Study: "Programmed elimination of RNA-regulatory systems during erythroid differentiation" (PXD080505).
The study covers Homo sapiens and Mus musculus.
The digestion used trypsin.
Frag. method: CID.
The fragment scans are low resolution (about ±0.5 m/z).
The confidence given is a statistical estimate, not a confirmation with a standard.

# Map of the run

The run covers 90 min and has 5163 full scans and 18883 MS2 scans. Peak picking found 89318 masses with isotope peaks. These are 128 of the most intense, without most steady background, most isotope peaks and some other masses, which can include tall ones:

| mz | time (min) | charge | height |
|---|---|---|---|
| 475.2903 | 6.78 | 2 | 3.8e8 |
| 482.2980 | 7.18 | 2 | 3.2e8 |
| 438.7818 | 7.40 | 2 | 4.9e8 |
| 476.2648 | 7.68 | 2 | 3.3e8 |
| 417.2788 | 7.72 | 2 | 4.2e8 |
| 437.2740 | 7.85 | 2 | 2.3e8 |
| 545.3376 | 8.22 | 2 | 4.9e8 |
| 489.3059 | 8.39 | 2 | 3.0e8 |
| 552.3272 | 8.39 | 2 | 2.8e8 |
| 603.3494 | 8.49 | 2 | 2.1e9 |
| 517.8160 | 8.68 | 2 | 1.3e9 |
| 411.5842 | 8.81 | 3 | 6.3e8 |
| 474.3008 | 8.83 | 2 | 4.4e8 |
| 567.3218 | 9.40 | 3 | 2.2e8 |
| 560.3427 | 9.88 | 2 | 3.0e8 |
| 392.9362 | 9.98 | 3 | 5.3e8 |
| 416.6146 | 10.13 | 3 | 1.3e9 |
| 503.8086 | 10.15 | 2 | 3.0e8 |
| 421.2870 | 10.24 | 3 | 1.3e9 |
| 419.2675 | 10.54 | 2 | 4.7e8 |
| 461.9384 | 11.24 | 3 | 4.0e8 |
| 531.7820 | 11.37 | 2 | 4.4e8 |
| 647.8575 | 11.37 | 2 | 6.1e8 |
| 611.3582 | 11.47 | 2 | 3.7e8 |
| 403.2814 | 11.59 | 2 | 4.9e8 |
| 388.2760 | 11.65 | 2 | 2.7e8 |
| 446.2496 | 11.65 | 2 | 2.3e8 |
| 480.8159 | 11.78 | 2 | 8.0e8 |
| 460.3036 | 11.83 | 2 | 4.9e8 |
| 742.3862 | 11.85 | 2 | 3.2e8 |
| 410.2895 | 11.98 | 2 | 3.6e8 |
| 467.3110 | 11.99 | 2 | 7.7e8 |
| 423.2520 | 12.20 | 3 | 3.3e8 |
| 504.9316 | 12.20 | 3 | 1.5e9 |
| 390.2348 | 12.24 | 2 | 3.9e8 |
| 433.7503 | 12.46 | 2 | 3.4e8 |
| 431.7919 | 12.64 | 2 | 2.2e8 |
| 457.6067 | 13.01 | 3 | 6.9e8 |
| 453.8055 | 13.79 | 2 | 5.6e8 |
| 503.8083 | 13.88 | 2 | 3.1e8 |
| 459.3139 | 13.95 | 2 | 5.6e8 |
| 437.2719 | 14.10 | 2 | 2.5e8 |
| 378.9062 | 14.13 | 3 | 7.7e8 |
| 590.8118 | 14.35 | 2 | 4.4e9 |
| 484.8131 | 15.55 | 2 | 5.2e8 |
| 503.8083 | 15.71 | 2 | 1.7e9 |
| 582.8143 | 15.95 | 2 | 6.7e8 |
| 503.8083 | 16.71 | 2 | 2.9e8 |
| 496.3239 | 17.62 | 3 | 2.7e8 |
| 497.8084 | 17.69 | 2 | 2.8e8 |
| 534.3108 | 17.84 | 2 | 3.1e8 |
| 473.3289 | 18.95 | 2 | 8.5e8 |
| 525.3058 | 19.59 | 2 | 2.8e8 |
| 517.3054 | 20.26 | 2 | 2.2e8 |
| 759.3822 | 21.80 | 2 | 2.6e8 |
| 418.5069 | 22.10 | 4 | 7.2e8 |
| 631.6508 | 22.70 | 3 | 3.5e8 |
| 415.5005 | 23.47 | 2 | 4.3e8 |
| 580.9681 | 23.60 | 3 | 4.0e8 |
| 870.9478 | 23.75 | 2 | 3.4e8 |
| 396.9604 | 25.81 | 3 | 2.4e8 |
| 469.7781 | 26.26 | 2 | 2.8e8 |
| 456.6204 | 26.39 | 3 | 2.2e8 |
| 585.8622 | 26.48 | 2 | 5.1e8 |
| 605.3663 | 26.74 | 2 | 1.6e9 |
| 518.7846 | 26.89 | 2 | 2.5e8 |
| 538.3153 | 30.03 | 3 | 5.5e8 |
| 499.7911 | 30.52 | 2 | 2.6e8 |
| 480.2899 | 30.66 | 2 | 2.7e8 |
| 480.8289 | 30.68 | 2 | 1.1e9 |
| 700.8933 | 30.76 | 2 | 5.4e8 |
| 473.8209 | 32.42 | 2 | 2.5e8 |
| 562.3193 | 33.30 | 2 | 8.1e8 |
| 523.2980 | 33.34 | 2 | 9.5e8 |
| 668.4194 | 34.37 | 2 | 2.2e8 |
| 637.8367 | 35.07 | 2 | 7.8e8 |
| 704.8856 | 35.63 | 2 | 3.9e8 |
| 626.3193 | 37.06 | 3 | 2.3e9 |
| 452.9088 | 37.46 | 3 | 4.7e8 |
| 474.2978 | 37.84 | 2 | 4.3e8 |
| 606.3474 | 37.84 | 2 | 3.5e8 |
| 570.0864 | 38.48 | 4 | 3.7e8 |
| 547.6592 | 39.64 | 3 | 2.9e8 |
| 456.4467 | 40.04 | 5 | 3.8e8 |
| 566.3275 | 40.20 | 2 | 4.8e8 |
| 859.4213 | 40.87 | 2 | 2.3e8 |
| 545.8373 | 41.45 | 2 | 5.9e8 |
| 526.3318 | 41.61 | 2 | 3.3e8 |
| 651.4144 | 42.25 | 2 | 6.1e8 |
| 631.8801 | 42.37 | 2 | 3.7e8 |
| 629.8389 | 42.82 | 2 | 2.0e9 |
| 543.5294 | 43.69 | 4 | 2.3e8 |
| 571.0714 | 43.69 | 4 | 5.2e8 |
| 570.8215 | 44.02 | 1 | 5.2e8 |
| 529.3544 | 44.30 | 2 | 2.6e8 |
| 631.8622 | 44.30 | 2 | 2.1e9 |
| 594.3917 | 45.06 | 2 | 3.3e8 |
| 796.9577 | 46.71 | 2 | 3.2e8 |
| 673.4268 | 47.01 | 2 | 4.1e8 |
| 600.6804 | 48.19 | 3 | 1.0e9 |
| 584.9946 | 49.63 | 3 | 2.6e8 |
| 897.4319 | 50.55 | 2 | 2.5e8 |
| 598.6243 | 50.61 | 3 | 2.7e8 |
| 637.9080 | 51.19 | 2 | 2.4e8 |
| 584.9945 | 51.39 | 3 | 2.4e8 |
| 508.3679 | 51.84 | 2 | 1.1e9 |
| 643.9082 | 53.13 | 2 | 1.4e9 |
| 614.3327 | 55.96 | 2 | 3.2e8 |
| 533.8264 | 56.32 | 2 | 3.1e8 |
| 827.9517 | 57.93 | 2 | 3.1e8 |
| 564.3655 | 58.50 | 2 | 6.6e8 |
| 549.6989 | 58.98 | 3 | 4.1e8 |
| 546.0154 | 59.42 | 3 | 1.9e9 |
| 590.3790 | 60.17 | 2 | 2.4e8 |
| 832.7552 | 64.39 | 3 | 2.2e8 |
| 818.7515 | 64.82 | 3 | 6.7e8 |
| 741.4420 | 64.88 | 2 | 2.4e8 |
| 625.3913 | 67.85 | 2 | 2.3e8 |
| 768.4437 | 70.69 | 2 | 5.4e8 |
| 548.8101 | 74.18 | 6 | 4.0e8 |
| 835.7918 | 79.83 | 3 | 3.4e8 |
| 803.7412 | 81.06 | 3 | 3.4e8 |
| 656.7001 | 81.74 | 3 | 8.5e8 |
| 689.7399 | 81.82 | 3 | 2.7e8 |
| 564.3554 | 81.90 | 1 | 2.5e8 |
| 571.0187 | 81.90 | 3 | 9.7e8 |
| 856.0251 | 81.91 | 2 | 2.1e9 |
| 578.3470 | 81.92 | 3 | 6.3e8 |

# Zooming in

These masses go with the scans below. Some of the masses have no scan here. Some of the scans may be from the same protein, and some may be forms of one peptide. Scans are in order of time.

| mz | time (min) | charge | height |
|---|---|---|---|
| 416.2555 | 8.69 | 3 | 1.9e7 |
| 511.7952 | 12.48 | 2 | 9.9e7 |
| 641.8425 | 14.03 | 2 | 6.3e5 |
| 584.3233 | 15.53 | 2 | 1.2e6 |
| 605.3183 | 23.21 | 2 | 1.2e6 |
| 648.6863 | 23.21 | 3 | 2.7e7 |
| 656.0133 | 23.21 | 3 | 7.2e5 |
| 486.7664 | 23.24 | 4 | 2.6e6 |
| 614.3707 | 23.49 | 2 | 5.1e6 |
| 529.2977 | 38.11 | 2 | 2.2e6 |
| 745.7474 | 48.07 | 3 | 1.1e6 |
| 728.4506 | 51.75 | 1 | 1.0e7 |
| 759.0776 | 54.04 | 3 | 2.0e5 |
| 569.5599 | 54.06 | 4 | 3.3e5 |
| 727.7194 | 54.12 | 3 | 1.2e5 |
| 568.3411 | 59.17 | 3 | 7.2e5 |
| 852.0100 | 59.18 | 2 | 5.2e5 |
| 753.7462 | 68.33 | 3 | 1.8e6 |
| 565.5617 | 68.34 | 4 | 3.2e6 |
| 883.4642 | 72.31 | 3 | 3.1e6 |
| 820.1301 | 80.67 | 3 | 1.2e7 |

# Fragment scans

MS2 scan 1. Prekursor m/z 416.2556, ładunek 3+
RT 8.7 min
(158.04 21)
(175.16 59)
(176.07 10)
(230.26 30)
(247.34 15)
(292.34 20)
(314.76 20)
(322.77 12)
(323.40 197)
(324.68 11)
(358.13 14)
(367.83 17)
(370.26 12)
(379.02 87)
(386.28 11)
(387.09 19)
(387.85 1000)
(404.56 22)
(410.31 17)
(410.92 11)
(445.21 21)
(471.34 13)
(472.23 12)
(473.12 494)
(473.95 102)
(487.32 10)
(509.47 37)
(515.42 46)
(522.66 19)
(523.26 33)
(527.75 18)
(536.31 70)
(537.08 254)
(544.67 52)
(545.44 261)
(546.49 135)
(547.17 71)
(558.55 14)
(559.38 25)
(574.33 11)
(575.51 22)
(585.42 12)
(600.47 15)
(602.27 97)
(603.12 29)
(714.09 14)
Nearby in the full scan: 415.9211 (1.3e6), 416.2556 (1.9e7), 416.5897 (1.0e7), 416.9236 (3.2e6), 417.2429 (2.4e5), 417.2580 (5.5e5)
Sequences that fit:
  [TMT6plex]-AGDELK[TMT6plex]R - 99%
From: Erythroid differentiation-related factor 1 (EDRF1, Q3B7T1, Homo sapiens)
Peaks accounted for: y1-NH3 at 158.04, y1 at 175.16, y3^2+ at 323.40, y4-H2O^2+ at 379.02, y4^2+ at 387.85, b3 at 473.12, y2-NH3 at 515.42, b6^2+ at 537.08, b4 at 602.27, b4 isotope at 603.12

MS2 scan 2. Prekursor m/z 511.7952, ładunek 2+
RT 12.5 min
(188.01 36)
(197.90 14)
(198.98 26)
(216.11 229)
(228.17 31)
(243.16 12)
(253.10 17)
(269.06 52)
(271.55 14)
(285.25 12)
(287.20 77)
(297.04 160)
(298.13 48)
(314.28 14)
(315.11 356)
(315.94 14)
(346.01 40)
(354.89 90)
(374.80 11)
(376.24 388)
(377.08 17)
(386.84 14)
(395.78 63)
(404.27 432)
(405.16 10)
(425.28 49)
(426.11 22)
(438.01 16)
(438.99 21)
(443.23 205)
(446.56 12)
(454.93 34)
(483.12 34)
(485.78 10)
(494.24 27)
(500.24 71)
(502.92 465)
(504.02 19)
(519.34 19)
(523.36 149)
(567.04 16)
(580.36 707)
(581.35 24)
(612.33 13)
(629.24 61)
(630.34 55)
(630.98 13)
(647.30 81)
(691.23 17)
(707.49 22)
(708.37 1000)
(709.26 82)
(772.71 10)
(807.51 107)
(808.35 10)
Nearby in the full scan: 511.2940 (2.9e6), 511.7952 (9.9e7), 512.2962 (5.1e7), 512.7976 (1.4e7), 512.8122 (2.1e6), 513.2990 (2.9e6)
Sequences that fit:
  NTVQGFK[TMT6plex] - 99%
From: Heat shock 70 kDa protein 4 (Hspa4, Q61316)
Peaks accounted for: a2 at 188.01, b2-NH3 at 198.98, b2 at 216.11, a3 at 287.20, b3-H2O at 297.04, b3 at 315.11, y4^2+ at 354.89, y1 at 376.24, y1 isotope at 377.08, y5^2+ at 404.27, b4-H2O at 425.28, b4 at 443.23, y6^2+ at 454.93, b5-NH3 at 483.12, b5 at 500.24, parent-H2O^2+ at 502.92, y2 at 523.36, y3 at 580.36, y3 isotope at 581.35, b6-H2O at 629.24, b6 at 647.30, y4 at 708.37, y4 isotope at 709.26, y5 at 807.51, y5 isotope at 808.35

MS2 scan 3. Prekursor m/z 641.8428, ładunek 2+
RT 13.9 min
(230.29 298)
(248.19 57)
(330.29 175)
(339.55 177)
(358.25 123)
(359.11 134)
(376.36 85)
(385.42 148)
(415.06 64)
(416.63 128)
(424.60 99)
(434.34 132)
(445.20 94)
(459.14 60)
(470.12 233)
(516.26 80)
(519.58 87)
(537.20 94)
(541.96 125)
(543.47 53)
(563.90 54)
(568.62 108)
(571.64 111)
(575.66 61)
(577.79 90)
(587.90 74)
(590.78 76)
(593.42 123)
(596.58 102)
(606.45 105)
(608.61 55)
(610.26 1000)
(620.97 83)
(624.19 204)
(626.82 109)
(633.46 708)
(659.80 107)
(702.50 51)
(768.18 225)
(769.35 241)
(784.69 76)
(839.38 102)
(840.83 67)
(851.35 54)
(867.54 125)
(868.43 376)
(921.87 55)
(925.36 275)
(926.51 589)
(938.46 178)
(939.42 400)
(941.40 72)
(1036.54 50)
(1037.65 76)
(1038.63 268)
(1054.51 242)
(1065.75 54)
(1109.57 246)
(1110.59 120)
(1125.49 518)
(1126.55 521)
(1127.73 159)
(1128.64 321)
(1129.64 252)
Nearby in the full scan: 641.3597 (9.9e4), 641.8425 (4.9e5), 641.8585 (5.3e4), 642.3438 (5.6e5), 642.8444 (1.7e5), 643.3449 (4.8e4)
Sequences that fit:
  [TMT6plex]-QSC[Carbamidomethyl]YVAVAR - 99%
From: Heat shock 70 kDa protein 4 (Hspa4, Q61316)
Peaks accounted for: a1 at 330.29, y6^2+ at 339.55, b1 at 358.25, b2 at 445.20, b4 at 768.18, b5 at 867.54, y8 at 925.36, b6 at 938.46, b7 at 1037.65

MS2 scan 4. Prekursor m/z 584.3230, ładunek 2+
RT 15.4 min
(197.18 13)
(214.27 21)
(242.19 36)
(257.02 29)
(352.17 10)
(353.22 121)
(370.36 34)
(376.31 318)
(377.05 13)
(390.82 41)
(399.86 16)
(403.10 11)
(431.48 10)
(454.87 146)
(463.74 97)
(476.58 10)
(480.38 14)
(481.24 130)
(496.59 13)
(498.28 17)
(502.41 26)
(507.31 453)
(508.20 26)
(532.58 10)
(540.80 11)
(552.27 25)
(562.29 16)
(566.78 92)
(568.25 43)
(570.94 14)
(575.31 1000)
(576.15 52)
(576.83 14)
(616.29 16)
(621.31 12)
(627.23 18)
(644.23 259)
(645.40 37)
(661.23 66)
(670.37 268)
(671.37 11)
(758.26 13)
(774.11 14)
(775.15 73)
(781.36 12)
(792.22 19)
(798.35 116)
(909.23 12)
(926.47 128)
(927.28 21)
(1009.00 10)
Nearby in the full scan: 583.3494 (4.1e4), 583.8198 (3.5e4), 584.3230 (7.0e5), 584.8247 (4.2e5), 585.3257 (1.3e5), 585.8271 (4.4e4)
Sequences that fit:
  QIQQYMK[TMT6plex] - 98%
From: Heat shock 70 kDa protein 4 (Hspa4, Q61316)
Peaks accounted for: a2 at 214.27, b2 at 242.19, b3-NH3 at 353.22, b3 at 370.36, y1 at 376.31, y5^2+ at 463.74, b4-NH3 at 481.24, b4 at 498.28, y2 at 507.31, y2 isotope at 508.20, parent-H2O^2+ at 575.31, b5-NH3 at 644.23, b5-NH3 isotope at 645.40, b5 at 661.23, y3 at 670.37, y3 isotope at 671.37, y4 at 798.35, y5 at 926.47, y5 isotope at 927.28

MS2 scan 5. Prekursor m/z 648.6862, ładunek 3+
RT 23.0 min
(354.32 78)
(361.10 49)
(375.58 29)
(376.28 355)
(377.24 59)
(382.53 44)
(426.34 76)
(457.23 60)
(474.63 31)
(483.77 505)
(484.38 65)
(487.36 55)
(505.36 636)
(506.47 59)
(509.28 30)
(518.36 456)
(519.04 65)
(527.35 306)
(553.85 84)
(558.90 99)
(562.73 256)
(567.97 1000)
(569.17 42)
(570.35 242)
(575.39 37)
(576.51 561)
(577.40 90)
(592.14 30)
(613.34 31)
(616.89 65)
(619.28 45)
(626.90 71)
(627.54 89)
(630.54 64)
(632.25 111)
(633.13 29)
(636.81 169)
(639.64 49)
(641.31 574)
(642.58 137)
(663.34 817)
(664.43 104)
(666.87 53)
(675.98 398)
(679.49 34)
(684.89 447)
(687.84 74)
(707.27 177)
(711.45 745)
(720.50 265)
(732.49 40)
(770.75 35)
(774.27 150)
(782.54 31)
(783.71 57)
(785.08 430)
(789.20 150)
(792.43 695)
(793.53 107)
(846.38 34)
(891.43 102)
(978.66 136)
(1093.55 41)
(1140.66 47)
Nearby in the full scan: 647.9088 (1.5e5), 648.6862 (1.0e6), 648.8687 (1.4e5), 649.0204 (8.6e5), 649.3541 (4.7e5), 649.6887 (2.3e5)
Sequences that fit:
  [TMT6plex]-NIIHGSDSVESAEK[TMT6plex] - 99%
From: Nucleoside diphosphate kinase A (NME1, P15531, Homo sapiens) (or a close relative)
Peaks accounted for: b4^2+ at 354.32, y1 at 376.28, y1 isotope at 377.24, b6^2+ at 426.34, b2 at 457.23, b7^2+ at 483.77, y2-H2O at 487.36, y2 at 505.36, y2 isotope at 506.47, b8-H2O^2+ at 518.36, b8^2+ at 527.35, b9-H2O^2+ at 567.97, b3 at 570.35, y3 or b9^2+ at 576.51, y10^2+ at 619.28, b10-H2O^2+ at 632.25, b10^2+ at 641.31, y4 at 663.34, y4 isotope at 664.43, b11-H2O^2+ at 675.98, b11^2+ at 684.89, y11^2+ at 687.84, b12-H2O^2+ at 711.45, b12^2+ at 720.50, b13^2+ at 785.08, y5 at 792.43, y5 isotope at 793.53, y6 at 891.43, y7 at 978.66, y8 at 1093.55

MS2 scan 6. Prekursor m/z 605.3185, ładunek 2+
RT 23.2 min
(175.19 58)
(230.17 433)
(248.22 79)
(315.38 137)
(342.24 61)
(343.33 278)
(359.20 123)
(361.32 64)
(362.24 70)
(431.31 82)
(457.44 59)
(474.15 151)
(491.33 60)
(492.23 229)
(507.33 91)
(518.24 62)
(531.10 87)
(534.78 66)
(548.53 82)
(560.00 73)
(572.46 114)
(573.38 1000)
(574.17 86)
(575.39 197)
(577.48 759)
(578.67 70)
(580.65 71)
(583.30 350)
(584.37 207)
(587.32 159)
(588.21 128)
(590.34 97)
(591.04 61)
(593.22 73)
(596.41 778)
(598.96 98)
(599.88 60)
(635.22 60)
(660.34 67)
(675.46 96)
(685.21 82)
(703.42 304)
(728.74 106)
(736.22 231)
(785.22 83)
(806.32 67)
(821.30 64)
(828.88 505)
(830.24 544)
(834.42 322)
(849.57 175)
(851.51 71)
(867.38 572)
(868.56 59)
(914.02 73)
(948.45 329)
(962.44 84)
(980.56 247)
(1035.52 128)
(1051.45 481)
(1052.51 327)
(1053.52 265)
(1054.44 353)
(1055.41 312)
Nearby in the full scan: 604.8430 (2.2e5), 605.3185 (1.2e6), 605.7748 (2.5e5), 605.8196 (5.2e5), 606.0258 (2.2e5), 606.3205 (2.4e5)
Sequences that fit:
  [TMT6plex]-LMTQMNSR - 99%
From: Hydroxysteroid dehydrogenase-like protein 2 (Hsdl2, Q2TPA8)
Peaks accounted for: y1 at 175.19, a1 at 315.38, b1 at 343.33, y3-NH3 at 359.20, b2 at 474.15, y4 at 507.33, b3 at 575.39, parent-H2O^2+ at 596.41, y5 at 635.22, b4 at 703.42, y6 at 736.22, b5 at 834.42, y7 at 867.38, y7 isotope at 868.56, b6 at 948.45, b7 at 1035.52

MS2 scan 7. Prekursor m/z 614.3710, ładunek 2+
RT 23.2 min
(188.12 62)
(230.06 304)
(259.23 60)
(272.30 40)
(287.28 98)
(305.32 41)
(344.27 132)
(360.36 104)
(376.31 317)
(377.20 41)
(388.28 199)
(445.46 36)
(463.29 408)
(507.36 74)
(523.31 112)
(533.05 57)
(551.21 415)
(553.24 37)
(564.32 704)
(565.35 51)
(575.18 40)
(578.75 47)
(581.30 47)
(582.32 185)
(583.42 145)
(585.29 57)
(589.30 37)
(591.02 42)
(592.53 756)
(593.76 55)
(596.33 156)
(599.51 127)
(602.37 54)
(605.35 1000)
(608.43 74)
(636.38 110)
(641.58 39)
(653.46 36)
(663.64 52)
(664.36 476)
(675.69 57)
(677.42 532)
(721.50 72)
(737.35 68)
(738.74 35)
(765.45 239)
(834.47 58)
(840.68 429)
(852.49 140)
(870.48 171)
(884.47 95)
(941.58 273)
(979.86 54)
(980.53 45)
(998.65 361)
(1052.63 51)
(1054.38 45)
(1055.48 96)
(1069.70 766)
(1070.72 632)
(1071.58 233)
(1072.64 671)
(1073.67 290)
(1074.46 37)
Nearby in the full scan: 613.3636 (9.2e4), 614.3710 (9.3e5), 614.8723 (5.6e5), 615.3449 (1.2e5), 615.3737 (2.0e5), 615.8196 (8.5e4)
Sequences that fit:
  [TMT6plex]-GTYLTSK[TMT6plex] - 99%
From: Hydroxysteroid dehydrogenase-like protein 2 (Hsdl2, Q2TPA8)
Peaks accounted for: a1 at 259.23, b1 at 287.28, a2 at 360.36, y1 at 376.31, y1 isotope at 377.20, b2 at 388.28, y2 at 463.29, a3 at 523.31, b3 at 551.21, y3 at 564.32, y3 isotope at 565.35, parent-H2O^2+ at 605.35, a4 at 636.38, b4 at 664.36, y4 at 677.42, b5 at 765.45, b6-H2O at 834.47, y5 at 840.68, b6 at 852.49, y6 at 941.58

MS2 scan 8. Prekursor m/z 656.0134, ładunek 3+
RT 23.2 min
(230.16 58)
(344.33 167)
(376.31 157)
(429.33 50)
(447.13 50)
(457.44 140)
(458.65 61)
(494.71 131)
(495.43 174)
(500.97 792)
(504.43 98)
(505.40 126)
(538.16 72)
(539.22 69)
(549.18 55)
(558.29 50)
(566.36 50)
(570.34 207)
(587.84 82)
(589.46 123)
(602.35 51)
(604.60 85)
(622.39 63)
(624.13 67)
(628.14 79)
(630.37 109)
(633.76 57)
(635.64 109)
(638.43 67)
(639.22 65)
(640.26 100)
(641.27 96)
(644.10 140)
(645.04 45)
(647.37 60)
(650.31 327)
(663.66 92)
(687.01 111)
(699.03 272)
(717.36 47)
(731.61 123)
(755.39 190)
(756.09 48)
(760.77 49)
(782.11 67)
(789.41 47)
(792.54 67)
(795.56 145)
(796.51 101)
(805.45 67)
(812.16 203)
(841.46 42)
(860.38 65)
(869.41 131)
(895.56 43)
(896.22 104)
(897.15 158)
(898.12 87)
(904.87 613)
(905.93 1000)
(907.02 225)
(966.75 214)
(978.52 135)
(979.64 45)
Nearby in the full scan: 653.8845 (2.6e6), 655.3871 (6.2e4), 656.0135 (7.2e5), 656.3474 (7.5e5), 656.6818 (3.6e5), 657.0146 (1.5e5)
Against scan 5, the neutral mass is about 21.98 Da heavier. Shared peaks include scan 5's b2, b3, y1, y2, y4, y5 and y7. Shifted by that mass, divided by the ion's charge: scan 5's b7^2+ to 494.71, b12^2+ to 731.61, y10^2+ to 630.37, y11^2+ to 699.03.
Sequences that fit:
  [TMT6plex]-NIIHGSDSVESAEK[TMT6plex] and a sodium ion in place of a proton (+21.982 Da), position not fixed by the fragments - 90%
From: Nucleoside diphosphate kinase A (NME1, P15531, Homo sapiens) (or a close relative)
Peaks accounted for: b1 at 344.33, y1 at 376.31, a2 at 429.33, b2 at 457.44, b7^2+ at 494.71, y2 at 505.40, b3 at 570.34, b9^2+ at 587.84, y10^2+ at 630.37, parent-H2O^3+ at 650.31, y4 at 663.66, b11-H2O^2+ at 687.01, y11^2+ at 699.03, b12^2+ at 731.61, y12^2+ at 755.39, y5 at 792.54, y13^2+ at 812.16, y7 at 978.52, y7 isotope at 979.64

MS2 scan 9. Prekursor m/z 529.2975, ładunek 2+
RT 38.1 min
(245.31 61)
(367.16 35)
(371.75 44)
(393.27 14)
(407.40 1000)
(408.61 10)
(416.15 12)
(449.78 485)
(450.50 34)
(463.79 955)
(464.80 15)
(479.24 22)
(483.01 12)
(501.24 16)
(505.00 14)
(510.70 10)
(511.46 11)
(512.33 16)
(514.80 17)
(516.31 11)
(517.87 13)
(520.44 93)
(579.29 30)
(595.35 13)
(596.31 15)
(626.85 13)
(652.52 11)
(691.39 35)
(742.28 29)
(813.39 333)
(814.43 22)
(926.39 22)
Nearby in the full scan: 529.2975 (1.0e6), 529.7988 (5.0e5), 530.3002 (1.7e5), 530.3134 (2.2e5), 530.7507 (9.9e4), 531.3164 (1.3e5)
Sequences that fit:
  [TMT6plex]-HPDYAIL - 98%
From: Ribonucleoside-diphosphate reductase large subunit (Rrm1, P07742)
Peaks accounted for: y2 at 245.31, b1 at 367.16, b4^2+ at 371.75, b5^2+ at 407.40, b6^2+ at 463.79, y4 at 479.24, parent-H2O^2+ at 520.44, b3 at 579.29, y6 at 691.39, b4 at 742.28, b5 at 813.39, b5 isotope at 814.43, b6 at 926.39

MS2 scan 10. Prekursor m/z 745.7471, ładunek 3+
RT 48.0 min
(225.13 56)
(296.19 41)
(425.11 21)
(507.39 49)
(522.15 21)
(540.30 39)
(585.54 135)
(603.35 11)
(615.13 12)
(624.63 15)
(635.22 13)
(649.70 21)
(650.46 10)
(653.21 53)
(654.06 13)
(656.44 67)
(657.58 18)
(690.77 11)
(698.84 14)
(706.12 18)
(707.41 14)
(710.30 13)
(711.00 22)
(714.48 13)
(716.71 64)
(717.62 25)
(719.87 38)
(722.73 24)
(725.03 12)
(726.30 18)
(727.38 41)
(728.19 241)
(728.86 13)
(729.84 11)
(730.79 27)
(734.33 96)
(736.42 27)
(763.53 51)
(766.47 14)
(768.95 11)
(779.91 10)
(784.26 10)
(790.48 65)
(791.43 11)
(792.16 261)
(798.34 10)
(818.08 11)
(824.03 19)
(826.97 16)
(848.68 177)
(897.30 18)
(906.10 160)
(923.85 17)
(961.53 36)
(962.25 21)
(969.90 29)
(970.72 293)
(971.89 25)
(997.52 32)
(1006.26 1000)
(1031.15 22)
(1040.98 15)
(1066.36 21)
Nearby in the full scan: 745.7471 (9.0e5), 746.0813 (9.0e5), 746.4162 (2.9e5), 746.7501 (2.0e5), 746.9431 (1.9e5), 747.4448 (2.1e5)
Sequences that fit:
  SHAEDLGNLEGVK[TMT6plex]PAVLTR - 99%
From: Band 3 anion transport protein (Slc4a1, P04919)
Peaks accounted for: b2 at 225.13, b3 at 296.19, b4 at 425.11, y7^2+ at 507.39, b5-H2O at 522.15, b5 at 540.30, y9^2+ at 585.54, b6 at 653.21, b6 isotope at 654.06, y6 at 656.44, y6 isotope at 657.58, y12^2+ at 763.53, b13^2+ at 790.48, y13^2+ at 792.16, y14^2+ at 848.68, y15^2+ at 906.10, y16-H2O^2+ at 961.53, y16^2+ at 970.72, y17^2+ at 1006.26, b18^2+ at 1031.15

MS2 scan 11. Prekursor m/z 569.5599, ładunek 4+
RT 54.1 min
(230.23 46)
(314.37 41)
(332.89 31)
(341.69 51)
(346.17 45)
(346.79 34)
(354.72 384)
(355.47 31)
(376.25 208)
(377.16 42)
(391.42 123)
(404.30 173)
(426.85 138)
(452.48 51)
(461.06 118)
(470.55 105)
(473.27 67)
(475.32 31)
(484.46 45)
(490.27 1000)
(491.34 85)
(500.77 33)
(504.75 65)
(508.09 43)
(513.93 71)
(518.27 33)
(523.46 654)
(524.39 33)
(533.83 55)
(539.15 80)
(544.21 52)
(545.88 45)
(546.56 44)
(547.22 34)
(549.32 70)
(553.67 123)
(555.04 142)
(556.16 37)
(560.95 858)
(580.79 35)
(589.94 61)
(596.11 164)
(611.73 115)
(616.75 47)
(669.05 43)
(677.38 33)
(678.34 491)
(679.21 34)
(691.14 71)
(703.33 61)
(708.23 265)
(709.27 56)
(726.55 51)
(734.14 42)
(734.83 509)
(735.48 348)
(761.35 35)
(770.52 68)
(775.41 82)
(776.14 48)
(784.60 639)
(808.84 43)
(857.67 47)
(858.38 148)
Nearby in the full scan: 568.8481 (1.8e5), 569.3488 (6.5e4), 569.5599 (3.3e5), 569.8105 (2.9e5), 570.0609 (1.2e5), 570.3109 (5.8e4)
Sequences that fit:
  [TMT6plex]-HSPMVASSTLDIVM[Oxidation]ANK[TMT6plex] - 99%
From: Ribonucleoside-diphosphate reductase large subunit (Rrm1, P07742)
Peaks accounted for: y4^2+ at 354.72, y1 at 376.25, y1 isotope at 377.16, b5^2+ at 391.42, y5^2+ at 404.30, b6^2+ at 426.85, b7^2+ at 470.55, y2 at 490.27, y2 isotope at 491.34, y3 at 560.95, b10-H2O^2+ at 611.73, b11^2+ at 678.34, y4 at 708.23, y4 isotope at 709.27, b12^2+ at 734.83, b13-H2O^2+ at 775.41, b13^2+ at 784.60, b14^2+ at 858.38

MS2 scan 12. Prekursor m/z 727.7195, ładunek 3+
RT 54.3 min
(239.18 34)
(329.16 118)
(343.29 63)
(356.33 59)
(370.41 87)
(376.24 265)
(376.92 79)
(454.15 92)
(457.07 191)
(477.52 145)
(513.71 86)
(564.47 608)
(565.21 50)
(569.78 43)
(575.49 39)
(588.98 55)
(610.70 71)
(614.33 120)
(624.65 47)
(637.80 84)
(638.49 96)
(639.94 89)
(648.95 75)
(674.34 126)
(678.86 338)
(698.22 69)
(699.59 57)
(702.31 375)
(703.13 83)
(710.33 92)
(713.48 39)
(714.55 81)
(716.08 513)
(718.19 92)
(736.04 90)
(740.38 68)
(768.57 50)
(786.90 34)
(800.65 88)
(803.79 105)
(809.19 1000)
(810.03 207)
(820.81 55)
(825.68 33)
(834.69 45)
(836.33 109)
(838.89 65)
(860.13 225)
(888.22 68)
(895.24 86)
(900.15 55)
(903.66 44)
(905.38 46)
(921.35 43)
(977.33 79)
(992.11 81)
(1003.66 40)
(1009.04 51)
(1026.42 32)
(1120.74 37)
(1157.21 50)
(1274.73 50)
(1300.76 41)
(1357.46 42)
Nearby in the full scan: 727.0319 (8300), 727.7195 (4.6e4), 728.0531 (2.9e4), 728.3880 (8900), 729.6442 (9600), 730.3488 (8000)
Sequences that fit:
  [TMT6plex]-TEEIPNLENSNFSTK[TMT6plex] - 99%
From: Erythroid differentiation-related factor 1 (EDRF1, Q3B7T1, Homo sapiens)
Peaks accounted for: y2^2+ at 239.18, y4^2+ at 356.33, y1 at 376.24, y6^2+ at 457.07, y2 at 477.52, y7^2+ or b7^2+ at 513.71, y3 at 564.47, a4 at 674.34, b10^2+ at 678.86, b4 at 702.31, b4 isotope at 703.13, b11^2+ at 736.04, y11^2+ at 740.38, b12-H2O^2+ at 800.65, b12^2+ at 809.19, y5 at 825.68, b14^2+ at 903.66

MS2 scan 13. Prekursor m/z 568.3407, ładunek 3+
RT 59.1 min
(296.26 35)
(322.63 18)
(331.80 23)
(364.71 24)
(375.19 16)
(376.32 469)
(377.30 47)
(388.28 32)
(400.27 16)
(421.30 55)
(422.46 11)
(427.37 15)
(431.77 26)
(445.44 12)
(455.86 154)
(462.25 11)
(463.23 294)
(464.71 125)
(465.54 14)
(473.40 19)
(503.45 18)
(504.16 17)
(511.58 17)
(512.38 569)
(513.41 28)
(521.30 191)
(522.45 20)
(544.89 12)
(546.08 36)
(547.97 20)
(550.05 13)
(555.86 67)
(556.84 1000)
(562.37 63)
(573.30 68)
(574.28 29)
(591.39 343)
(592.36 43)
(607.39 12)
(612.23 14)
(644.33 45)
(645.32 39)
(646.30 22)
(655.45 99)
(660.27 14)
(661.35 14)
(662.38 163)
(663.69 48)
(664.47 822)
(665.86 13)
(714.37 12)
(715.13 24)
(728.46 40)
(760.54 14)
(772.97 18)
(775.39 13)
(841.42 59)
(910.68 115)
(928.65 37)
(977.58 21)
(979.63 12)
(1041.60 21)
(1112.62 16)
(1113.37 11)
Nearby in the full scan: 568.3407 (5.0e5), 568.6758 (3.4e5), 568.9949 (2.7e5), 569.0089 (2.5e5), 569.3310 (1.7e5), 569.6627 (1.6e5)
Sequences that fit:
  [TMT6plex]-AQDLALSLAQSK[TMT6plex] - 99%
From: Centrosome-associated protein CEP250 (Cep250, Q60952)
Peaks accounted for: y3^2+ at 296.26, y4^2+ at 331.80, y1 at 376.32, y1 isotope at 377.30, y5^2+ at 388.28, b6^2+ at 421.30, y6^2+ at 431.77, b7-H2O^2+ at 455.86, y2 at 463.23, b7^2+ at 464.71, b8-H2O^2+ at 512.38, b8^2+ at 521.30, b9^2+ at 556.84, parent-H2O^3+ at 562.37, y3-H2O at 573.30, y3-H2O isotope at 574.28, y3 at 591.39, y3 isotope at 592.36, y4-H2O at 644.33, b11-H2O^2+ at 655.45, y4 at 662.38, b11^2+ at 664.47, b5 at 728.46, b6 at 841.42, b7 at 928.65, b8 at 1041.60

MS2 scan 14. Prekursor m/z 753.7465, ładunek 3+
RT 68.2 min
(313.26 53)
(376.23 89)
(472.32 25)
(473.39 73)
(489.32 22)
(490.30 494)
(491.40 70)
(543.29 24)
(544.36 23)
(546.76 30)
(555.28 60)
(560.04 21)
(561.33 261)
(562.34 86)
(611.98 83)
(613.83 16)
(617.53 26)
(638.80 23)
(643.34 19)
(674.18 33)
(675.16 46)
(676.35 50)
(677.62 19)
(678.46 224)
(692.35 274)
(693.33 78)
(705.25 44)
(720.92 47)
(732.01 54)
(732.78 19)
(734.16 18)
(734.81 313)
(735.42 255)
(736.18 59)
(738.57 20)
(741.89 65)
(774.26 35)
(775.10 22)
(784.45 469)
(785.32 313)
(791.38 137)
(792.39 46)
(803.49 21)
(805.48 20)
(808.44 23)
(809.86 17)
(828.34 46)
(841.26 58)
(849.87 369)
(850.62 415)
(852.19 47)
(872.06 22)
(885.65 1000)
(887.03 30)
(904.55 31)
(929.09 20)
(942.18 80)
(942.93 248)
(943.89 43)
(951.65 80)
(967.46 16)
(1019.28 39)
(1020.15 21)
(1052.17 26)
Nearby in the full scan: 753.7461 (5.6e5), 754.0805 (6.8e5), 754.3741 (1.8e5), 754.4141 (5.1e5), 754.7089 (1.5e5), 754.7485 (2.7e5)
Against scan 11, the neutral mass is about 15.99 Da lighter. Recurring here: that scan's b11^2+, b12^2+, b13^2+, y1, y2 and y3. Shifted by that mass: that scan's y4 to 692.35.
Sequences that fit:
  [TMT6plex]-HSPMVASSTLDIVMANK[TMT6plex] - 99%
From: Ribonucleoside-diphosphate reductase large subunit (Rrm1, P07742)
Peaks accounted for: y1 at 376.23, y2 at 490.30, y2 isotope at 491.40, y3-H2O at 543.29, y3 at 561.33, y3 isotope at 562.34, b10-H2O^2+ at 611.98, b11^2+ at 678.46, y4 at 692.35, y4 isotope at 693.33, b12^2+ at 734.81, b13^2+ at 784.45, y5 at 791.38, y5 isotope at 792.39, b14^2+ at 849.87, b15^2+ at 885.65, y6 at 904.55, b16^2+ at 942.93

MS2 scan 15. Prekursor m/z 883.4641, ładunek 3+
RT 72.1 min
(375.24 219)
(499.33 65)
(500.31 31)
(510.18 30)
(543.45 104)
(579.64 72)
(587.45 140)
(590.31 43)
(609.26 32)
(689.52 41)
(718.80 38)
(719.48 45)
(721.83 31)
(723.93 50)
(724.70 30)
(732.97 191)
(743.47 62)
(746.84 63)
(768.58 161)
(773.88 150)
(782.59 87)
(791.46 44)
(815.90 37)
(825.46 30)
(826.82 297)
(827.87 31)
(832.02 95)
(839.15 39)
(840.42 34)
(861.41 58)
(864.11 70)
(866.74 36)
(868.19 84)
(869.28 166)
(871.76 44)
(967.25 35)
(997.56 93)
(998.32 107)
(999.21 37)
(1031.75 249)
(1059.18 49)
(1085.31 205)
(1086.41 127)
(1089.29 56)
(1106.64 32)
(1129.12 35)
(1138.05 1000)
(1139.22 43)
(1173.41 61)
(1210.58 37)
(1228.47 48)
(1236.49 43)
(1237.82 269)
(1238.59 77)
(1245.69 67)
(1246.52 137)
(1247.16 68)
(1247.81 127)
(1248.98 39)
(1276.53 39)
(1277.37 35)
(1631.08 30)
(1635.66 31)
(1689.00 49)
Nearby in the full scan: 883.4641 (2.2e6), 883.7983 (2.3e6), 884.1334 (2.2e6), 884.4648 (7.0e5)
Sequences that fit: no peptide assigned

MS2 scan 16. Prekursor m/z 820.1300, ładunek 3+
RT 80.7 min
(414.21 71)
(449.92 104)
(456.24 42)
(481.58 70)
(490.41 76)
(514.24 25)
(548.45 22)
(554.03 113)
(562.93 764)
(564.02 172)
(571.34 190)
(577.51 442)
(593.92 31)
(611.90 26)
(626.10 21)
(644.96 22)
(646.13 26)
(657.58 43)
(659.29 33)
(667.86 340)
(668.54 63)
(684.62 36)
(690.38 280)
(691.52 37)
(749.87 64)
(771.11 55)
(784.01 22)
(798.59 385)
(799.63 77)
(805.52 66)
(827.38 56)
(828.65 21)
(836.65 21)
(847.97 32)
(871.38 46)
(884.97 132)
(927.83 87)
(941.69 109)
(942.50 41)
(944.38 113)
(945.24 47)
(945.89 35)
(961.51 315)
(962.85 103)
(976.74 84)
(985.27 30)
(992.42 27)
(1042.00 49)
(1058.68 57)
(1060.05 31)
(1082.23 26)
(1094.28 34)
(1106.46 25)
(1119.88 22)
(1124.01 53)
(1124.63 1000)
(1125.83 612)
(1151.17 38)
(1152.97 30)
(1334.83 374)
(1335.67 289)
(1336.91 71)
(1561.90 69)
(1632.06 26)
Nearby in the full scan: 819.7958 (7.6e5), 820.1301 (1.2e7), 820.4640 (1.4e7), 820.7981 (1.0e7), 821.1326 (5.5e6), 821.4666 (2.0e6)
Sequences that fit:
  [TMT6plex]-IIDINYYPIPEAHLSNK[TMT6plex] - 99%
From: Ribonucleoside-diphosphate reductase large subunit (Rrm1, P07742)
Peaks accounted for: y6^2+ at 449.92, b2 at 456.24, y2 at 490.41, y8^2+ at 562.93, b3 at 571.34, y3 at 577.51, y10^2+ or b9^2+ at 667.86, b4 at 684.62, y4 at 690.38, y4 isotope at 691.52, b5 at 798.59, b5 isotope at 799.63, b13^2+ at 884.97, b14^2+ at 941.69, y14^2+ or b6-NH3 at 944.38, b6 at 961.51, b15^2+ at 985.27, b16^2+ at 1042.00, y16^2+ at 1058.68, y8 or b7 at 1124.63, y10 or b9 at 1334.83, b12 at 1632.06

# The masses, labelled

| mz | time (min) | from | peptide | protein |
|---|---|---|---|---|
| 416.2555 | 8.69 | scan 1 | [TMT6plex]-AGDELK[TMT6plex]R | EDRF1 |
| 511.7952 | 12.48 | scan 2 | NTVQGFK[TMT6plex] | Hspa4 |
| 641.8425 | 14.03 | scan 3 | [TMT6plex]-QSC[Carbamidomethyl]YVAVAR | Hspa4 |
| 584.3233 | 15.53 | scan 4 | QIQQYMK[TMT6plex] | Hspa4 |
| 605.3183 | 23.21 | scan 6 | [TMT6plex]-LMTQMNSR | Hsdl2 |
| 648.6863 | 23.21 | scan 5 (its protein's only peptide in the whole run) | [TMT6plex]-NIIHGSDSVESAEK[TMT6plex] | NME1 (or a close relative) (rests on one peptide) |
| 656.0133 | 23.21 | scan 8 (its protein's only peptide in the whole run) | [TMT6plex]-NIIHGSDSVESAEK[TMT6plex] and a sodium ion in place of a proton (+21.982 Da), position not fixed by the fragments | NME1 (or a close relative) (rests on one peptide) |
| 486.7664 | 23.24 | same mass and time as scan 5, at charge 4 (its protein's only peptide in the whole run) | [TMT6plex]-NIIHGSDSVESAEK[TMT6plex] | NME1 (or a close relative) (rests on one peptide) |
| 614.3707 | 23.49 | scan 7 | [TMT6plex]-GTYLTSK[TMT6plex] | Hsdl2 |
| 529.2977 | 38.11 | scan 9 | [TMT6plex]-HPDYAIL | Rrm1 |
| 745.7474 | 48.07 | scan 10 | SHAEDLGNLEGVK[TMT6plex]PAVLTR | Slc4a1 |
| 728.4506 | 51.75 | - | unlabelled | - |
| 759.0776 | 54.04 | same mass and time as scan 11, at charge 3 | [TMT6plex]-HSPMVASSTLDIVM[Oxidation]ANK[TMT6plex] | Rrm1 |
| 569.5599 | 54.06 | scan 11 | [TMT6plex]-HSPMVASSTLDIVM[Oxidation]ANK[TMT6plex] | Rrm1 |
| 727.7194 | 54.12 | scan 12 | [TMT6plex]-TEEIPNLENSNFSTK[TMT6plex] | EDRF1 |
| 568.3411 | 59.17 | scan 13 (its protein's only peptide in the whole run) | [TMT6plex]-AQDLALSLAQSK[TMT6plex] | Cep250 (rests on one peptide) |
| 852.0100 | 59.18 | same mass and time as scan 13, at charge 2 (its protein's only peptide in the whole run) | [TMT6plex]-AQDLALSLAQSK[TMT6plex] | Cep250 (rests on one peptide) |
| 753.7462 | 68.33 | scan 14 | [TMT6plex]-HSPMVASSTLDIVMANK[TMT6plex] | Rrm1 |
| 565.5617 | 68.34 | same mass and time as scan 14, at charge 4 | [TMT6plex]-HSPMVASSTLDIVMANK[TMT6plex] | Rrm1 |
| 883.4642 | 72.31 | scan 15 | unlabelled | - |
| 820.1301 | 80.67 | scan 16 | [TMT6plex]-IIDINYYPIPEAHLSNK[TMT6plex] | Rrm1 |

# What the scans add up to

- Scans 1 and 12: 2 peptides of Erythroid differentiation-related factor 1 (EDRF1, Q3B7T1, Homo sapiens). These scans cover residues 383-397 and 920-926 of its 1238 residues.
- Scans 2, 3 and 4: 3 peptides of Heat shock 70 kDa protein 4 (Hspa4, Q61316). These scans cover residues 11-19, 62-68 and 706-712 of its 841 residues.
- Scans 6 and 7: 2 peptides of Hydroxysteroid dehydrogenase-like protein 2 (Hsdl2, Q2TPA8). These scans cover residues 128-134 and 482-489 of its 490 residues.
- Scans 9, 11, 14 and 16: 3 peptides of Ribonucleoside-diphosphate reductase large subunit (Rrm1, P07742). These scans cover residues 71-77, 112-128 and 480-496 of its 792 residues.